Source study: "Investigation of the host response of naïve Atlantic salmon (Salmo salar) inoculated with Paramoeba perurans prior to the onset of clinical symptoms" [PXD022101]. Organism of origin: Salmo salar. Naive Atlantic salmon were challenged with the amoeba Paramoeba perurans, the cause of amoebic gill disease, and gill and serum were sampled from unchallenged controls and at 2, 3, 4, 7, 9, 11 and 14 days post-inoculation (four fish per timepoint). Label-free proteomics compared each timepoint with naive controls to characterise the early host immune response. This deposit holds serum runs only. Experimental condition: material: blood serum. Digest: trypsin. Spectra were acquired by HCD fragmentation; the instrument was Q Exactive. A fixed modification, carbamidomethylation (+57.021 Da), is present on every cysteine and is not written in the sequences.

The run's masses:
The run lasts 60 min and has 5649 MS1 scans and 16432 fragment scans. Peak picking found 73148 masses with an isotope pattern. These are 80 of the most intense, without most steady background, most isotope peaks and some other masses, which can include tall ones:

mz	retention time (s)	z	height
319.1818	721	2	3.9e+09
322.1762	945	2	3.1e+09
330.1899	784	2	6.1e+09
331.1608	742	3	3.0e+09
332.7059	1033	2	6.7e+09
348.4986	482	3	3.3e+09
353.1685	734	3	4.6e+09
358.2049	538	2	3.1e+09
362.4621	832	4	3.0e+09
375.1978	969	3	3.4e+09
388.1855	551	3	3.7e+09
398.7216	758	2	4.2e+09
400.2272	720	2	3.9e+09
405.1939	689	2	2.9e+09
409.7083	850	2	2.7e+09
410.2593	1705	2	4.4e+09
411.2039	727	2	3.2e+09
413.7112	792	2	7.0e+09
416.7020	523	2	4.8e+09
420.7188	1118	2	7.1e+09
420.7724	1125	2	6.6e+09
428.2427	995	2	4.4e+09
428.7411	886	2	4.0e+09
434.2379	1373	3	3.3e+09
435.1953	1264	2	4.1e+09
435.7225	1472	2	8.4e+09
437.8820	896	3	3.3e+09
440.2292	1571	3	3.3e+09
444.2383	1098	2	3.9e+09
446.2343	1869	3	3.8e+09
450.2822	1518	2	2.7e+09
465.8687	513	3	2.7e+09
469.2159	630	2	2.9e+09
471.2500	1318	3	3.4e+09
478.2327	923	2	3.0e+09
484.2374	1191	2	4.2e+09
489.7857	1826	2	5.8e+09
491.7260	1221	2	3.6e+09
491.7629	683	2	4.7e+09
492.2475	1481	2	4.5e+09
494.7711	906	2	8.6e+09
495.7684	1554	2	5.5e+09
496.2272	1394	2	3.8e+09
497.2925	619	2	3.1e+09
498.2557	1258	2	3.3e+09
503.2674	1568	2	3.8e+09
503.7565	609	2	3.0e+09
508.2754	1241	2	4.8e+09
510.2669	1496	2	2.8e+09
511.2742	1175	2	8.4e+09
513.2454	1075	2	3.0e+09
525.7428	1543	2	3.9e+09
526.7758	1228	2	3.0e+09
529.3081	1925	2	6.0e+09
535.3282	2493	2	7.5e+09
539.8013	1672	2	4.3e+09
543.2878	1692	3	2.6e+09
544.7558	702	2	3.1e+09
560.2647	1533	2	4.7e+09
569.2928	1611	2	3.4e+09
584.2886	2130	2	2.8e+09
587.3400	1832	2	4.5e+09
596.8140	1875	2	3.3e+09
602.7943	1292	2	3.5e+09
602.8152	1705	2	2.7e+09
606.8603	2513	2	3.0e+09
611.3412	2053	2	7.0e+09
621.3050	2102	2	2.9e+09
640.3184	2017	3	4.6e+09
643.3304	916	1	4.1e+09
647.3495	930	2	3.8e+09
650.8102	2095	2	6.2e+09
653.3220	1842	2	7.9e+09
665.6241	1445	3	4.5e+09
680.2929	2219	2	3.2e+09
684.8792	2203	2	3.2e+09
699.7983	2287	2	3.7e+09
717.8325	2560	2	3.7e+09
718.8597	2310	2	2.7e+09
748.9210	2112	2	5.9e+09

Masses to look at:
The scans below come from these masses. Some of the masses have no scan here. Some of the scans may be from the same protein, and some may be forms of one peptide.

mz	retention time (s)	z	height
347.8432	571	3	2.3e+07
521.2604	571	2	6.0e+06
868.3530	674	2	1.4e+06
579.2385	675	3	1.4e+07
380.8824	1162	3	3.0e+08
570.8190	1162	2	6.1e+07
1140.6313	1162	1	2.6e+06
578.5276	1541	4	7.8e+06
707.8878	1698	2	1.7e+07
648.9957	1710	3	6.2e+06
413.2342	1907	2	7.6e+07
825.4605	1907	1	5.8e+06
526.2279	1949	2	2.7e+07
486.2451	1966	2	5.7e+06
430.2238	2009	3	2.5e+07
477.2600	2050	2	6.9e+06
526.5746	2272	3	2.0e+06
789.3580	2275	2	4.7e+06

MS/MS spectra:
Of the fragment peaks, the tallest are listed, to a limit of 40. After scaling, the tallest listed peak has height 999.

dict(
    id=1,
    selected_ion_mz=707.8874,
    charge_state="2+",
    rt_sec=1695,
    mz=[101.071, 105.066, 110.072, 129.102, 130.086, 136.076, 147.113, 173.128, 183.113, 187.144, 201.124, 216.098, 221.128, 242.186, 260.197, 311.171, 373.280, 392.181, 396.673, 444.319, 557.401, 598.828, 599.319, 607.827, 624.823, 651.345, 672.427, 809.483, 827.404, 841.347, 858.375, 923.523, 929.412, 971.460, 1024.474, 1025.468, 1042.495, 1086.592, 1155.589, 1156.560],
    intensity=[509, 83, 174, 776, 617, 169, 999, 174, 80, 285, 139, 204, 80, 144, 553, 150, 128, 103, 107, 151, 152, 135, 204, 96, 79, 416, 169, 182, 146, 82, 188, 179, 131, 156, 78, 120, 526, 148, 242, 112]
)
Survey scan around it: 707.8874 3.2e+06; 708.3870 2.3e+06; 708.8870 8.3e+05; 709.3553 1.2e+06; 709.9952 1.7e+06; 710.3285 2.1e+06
Candidate: ISQYNHDIALLK
Estimated confidence: 0.99
Lower-ranked matches: n/a
Source protein: Coagulation factor IX (f9b, A0A1S3RIB5)
Ion assignments:
147.11 y1
129.10 y1-H2O
130.09 y1-NH3
260.20 y2
1042.50 b9
101.07 imm Q
651.35 y11++
1155.59 b10
216.10 int SQ
599.32 y10-NH3++
858.38 b7
809.48 y7
923.52 y8
110.07 imm H
173.13 a2
136.08 imm Y
672.43 y6
971.46 b8
557.40 y5
444.32 y4
311.17 b3-H2O
1086.59 y9
242.19 y2-H2O
201.12 b2
598.83 y10-H2O++
373.28 y3
1025.47 b9-NH3
607.83 y10++
841.35 b7-NH3
183.11 b2-H2O
1024.47 b9-H2O

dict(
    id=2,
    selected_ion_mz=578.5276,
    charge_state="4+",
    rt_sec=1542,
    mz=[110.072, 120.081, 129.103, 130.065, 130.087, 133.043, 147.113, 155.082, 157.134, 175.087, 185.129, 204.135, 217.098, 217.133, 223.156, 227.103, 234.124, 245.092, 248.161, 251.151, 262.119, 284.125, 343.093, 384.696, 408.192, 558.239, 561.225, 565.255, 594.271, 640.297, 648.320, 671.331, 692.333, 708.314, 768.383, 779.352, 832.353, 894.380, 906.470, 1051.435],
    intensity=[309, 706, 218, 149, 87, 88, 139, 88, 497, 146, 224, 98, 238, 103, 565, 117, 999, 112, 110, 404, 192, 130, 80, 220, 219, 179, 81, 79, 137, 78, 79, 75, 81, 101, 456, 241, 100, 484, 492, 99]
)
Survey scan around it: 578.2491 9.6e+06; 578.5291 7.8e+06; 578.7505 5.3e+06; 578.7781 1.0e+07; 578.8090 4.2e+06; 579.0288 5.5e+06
Candidate: LAPDKTTCEPEGPFPCGHLGK
Estimated confidence: 0.90
Lower-ranked matches: n/a
Source protein: Coagulation factor IX (f9b, A0A1S3RIB5)
Ion assignments:
120.08 imm F
157.13 a2
768.38 y7
110.07 imm H
185.13 b2
384.70 y7++
129.10 y1-H2O
147.11 y1
284.13 int APD
204.14 y2
133.04 imm C(cam)
130.09 y1-NH3
565.26 int PCGHL
648.32 y12++
671.33 y6
Looks chimeric with: NFDANWCTK [z=2] - y2 248.16, b2 262.12, y3 408.19, y4 594.27, y5 708.31, y6 779.35, y7 894.38

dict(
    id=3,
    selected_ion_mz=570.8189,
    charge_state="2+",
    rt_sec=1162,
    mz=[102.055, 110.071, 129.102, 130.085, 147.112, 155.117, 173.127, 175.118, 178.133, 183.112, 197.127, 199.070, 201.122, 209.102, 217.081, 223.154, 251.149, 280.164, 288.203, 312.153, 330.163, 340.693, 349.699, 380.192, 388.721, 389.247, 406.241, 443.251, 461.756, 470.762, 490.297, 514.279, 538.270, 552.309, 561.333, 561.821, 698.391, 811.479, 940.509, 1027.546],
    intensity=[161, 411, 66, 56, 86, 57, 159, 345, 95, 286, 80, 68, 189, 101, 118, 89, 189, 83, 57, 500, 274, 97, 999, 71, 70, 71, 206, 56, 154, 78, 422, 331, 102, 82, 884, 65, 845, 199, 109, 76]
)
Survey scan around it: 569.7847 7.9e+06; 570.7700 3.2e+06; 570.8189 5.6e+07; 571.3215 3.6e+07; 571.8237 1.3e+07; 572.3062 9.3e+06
Candidate: LSELHATTLR
Estimated confidence: 0.99
Lower-ranked matches: n/a
Source protein: Hemoglobin subunit alpha-4 (HBA4, C0H789) (or a close relative)
Ion assignments:
349.70 y6++
561.33 y5
698.39 y6
312.15 b3-H2O
490.30 y4
110.07 imm H
175.12 y1
514.28 y9++
183.11 b2-H2O
330.16 b3
406.24 y7++
811.48 y7
251.15 int LH
201.12 b2
102.06 imm E
173.13 a2
461.76 y8-H2O++
217.08 int SE
940.51 y8
209.10 int HA
340.69 y6-H2O++
223.15 int LH-CO
470.76 y8++
1027.55 y9
389.25 y3
380.19 int ELH
199.07 int SE-H2O
561.82 prec-H2O++
288.20 y2
443.25 b4

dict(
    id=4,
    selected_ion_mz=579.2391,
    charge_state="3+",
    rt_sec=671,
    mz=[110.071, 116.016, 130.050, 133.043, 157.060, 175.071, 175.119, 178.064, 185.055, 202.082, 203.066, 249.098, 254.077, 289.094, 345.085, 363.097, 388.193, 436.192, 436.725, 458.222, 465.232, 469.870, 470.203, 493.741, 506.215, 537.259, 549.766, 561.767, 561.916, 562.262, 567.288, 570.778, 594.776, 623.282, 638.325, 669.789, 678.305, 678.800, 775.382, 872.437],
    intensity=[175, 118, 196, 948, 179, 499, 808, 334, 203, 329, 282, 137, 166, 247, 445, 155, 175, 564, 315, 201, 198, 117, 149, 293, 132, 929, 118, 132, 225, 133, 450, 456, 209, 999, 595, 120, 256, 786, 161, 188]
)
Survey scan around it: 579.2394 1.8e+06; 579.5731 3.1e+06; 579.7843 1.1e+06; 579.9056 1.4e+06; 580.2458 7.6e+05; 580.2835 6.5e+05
Candidate: DSCQGDSGGPHATQYR
Estimated confidence: 0.99
Lower-ranked matches: n/a
Source protein: Coagulation factor IX (f9b, A0A1S3RIB5)
Ion assignments:
623.28 y12++
133.04 imm C(cam)
537.26 y10++
175.12 y1
678.80 y13-NH3++
638.33 y5
175.07 a2
567.29 y4
345.09 b3-H2O
202.08 int SGG
436.73 y7++
493.74 y9++
203.07 b2
678.31 y13-H2O++
289.09 int CQ
594.78 y11++
185.06 b2-H2O
465.23 y8++
872.44 y7
110.07 imm H
388.19 y6++
775.38 y6
363.10 b3

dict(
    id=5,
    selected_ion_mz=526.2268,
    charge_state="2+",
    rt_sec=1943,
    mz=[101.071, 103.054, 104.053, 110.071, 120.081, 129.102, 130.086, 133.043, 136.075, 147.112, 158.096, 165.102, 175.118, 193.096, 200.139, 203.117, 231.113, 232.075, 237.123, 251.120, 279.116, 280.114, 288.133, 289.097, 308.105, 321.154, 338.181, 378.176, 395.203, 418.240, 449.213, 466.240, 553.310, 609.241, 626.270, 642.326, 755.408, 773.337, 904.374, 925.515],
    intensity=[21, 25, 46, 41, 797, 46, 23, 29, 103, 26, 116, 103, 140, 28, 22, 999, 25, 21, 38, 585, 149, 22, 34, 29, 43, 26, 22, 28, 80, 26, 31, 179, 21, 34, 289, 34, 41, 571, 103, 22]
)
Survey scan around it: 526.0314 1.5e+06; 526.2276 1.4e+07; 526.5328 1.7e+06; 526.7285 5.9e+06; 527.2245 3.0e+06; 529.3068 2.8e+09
Candidate: FMFCAGYR
Estimated confidence: 0.99
Lower-ranked matches: n/a
Source protein: Coagulation factor IX (f9b, A0A1S3RIB5)
Ion assignments:
120.08 imm F
251.12 a2
773.34 y6
626.27 y5
466.24 y4
279.12 b2
175.12 y1
136.08 imm Y
904.37 y7
395.20 y3
104.05 imm M
308.11 int FC
609.24 y5-NH3
449.21 y4-NH3
289.10 int CAG
133.04 imm C(cam)
378.18 y3-NH3
321.15 y2-NH3
338.18 y2
232.08 int CA

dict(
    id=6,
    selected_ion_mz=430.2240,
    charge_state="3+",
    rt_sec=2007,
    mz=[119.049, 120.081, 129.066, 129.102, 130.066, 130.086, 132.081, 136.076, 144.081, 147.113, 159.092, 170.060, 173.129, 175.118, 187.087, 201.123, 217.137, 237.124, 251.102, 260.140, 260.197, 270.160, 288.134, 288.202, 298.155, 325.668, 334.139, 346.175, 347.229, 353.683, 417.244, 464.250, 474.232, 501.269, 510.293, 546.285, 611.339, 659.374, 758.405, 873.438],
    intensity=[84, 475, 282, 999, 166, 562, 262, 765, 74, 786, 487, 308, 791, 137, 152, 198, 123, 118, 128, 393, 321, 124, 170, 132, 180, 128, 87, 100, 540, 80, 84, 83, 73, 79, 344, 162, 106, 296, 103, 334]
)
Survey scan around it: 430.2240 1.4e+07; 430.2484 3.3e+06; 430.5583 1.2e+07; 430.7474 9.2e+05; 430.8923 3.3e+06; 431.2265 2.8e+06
Candidate: TWKDFTYSLK
Estimated confidence: 0.99
Lower-ranked matches: n/a
Source protein: Microfibril-associated glycoprotein 4 isoform X2 (LOC106591551, A0A1S3QFM1)
Ion assignments:
129.10 y1-H2O
173.13 int SL-CO
147.11 y1
136.08 imm Y
130.09 y1-NH3
347.23 y3
159.09 imm W
120.08 imm F
260.14 a2
510.29 y4
873.44 y7
260.20 y2
201.12 int SL
288.13 b2
251.10 int YS
611.34 y5
758.41 y6
501.27 y8++

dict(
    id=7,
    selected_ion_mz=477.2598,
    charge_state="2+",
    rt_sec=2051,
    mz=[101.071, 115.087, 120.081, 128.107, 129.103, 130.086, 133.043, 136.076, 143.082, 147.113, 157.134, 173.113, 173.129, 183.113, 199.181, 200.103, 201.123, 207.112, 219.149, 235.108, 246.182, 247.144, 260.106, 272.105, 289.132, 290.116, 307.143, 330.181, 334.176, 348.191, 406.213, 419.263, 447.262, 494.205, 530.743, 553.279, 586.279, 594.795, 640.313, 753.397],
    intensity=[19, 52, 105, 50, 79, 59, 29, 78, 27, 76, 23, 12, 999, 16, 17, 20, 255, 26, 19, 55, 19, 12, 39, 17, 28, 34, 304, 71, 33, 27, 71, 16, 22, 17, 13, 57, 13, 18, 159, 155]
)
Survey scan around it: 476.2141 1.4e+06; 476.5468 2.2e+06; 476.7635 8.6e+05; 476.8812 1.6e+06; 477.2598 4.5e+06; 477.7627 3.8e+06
Candidate: SIISFVCK
Estimated confidence: 0.99
Lower-ranked matches: n/a
Source protein: Cation-independent mannose-6-phosphate receptor isoform X1 (LOC106571395, A0A1S3M9P5)
Ion assignments:
173.13 a2
307.14 y2
201.12 b2
640.31 y5
753.40 y6
120.08 imm F
129.10 y1-H2O
147.11 y1
406.21 y3
330.18 int ISF-H2O
130.09 y1-NH3
553.28 y4
235.11 int SF
260.11 int VC
290.12 y2-NH3
334.18 int SFV
133.04 imm C(cam)
289.13 y2-H2O
348.19 int ISF
207.11 int SF-CO
447.26 int ISFV
219.15 int FV-CO
494.21 int SFVC
183.11 b2-H2O
247.14 int FV

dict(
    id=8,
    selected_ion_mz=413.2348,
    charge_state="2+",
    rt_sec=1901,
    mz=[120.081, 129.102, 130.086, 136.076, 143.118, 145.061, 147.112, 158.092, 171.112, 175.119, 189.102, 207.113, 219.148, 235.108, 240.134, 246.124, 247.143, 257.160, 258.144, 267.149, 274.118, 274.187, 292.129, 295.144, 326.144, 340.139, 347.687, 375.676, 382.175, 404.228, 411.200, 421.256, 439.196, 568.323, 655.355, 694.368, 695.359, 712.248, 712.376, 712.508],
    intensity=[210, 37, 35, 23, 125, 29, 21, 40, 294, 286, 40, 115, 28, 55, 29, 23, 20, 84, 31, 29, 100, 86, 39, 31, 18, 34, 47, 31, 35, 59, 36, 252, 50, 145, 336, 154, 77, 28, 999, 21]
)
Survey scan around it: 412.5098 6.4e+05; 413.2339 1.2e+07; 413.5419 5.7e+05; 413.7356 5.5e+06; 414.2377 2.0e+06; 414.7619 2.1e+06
Candidate: IGSFFVR
Estimated confidence: 0.99
Lower-ranked matches: n/a
Source protein: Coagulation factor IX (f9b, A0A1S3RIB5)
Ion assignments:
712.38 y6
655.36 y5
171.11 b2
175.12 y1
421.26 y3
120.08 imm F
694.37 y6-H2O
568.32 y4
143.12 a2
207.11 int SF-CO
274.12 int GSF-H2O
274.19 y2
257.16 y2-NH3
404.23 prec-H2O++
235.11 int SF
439.20 int GSFF
347.69 y6-H2O++
158.09 y1-NH3
292.13 int GSF
382.18 int SFF
295.14 int FF
258.14 b3
267.15 int FF-CO
145.06 int GS
240.13 b3-H2O
219.15 int FV-CO
247.14 int FV

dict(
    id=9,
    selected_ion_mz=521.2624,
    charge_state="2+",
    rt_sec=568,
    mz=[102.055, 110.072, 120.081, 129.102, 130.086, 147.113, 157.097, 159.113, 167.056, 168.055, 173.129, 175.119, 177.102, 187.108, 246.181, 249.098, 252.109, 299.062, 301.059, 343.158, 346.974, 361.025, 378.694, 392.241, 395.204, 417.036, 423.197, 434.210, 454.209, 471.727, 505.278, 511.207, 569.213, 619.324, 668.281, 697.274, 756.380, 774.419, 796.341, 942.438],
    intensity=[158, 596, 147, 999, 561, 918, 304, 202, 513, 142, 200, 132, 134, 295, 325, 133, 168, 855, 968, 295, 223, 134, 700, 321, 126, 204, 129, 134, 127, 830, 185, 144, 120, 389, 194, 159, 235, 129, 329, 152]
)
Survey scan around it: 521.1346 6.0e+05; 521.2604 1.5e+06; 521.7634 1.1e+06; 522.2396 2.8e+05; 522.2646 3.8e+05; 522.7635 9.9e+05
Candidate: VGEHNMQVK
Estimated confidence: 0.99
Lower-ranked matches: n/a
Source protein: Coagulation factor IX (f9b, A0A1S3RIB5)
Ion assignments:
129.10 a2
147.11 y1
471.73 y8++
378.69 y6++
110.07 imm H
130.09 y1-NH3
619.32 y5
796.34 b7
246.18 y2
157.10 b2
756.38 y6
668.28 b6
505.28 y4
252.11 int HN
102.06 imm E
942.44 y8
511.21 int HNMQ
434.21 y7-H2O++
423.20 b4
395.20 a4

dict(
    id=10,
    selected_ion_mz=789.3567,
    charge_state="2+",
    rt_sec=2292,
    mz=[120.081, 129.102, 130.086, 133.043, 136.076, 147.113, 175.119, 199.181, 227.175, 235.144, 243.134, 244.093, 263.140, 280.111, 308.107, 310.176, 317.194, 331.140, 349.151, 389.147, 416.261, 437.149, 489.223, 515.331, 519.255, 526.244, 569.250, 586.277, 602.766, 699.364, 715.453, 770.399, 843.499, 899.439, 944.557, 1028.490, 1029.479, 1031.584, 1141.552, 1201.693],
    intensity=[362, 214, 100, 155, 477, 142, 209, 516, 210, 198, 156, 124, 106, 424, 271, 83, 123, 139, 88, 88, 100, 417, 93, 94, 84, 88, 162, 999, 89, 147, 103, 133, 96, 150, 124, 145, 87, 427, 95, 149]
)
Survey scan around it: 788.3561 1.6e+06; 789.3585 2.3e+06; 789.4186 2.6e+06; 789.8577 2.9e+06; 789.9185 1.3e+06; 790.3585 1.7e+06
Candidate: CFELEEALPPGCR
Estimated confidence: 0.99
Lower-ranked matches: n/a
Source protein: Ectonucleotide pyrophosphatase/phosphodiesterase family member 2 isoform X1 (LOC100380685, A0A1S3M2P8)
Ion assignments:
586.28 y5
280.11 a2
437.15 b3
120.08 imm F
308.11 b2
175.12 y1
569.25 y5-NH3
243.13 int EL
133.04 a1
899.44 y8
699.36 y6
1028.49 y9
770.40 y7
489.22 y4

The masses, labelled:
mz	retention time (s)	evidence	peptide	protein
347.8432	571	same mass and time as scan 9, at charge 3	VGEHNMQVK	f9b
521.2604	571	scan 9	VGEHNMQVK	f9b
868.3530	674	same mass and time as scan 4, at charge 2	DSCQGDSGGPHATQYR	f9b
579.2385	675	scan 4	DSCQGDSGGPHATQYR	f9b
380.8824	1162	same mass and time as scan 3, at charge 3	LSELHATTLR	HBA4 (or a close relative)
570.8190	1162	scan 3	LSELHATTLR	HBA4 (or a close relative)
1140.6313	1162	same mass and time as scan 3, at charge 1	LSELHATTLR	HBA4 (or a close relative)
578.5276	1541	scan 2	LAPDKTTCEPEGPFPCGHLGK	f9b
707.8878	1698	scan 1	ISQYNHDIALLK	f9b
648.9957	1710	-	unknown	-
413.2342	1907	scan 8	IGSFFVR	f9b
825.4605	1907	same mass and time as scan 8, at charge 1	IGSFFVR	f9b
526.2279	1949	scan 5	FMFCAGYR	f9b
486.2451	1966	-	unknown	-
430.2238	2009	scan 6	TWKDFTYSLK	Microfibril-associated glycoprotein 4 isoform X2 (A0A1S3QFM1)
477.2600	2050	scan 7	SIISFVCK	Cation-independent mannose-6-phosphate receptor isoform X1 (A0A1S3M9P5)
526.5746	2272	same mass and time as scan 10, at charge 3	CFELEEALPPGCR	Ectonucleotide pyrophosphatase/phosphodiesterase family member 2 isoform X1 (A0A1S3M2P8)
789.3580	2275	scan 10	CFELEEALPPGCR	Ectonucleotide pyrophosphatase/phosphodiesterase family member 2 isoform X1 (A0A1S3M2P8)

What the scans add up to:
- Scans 1, 2, 4, 5, 8 and 9: 6 peptides of Coagulation factor IX (f9b, A0A1S3RIB5). These scans cover residues 159-179, 325-340, 362-373, 447-454 and 459-474 of its 525 residues.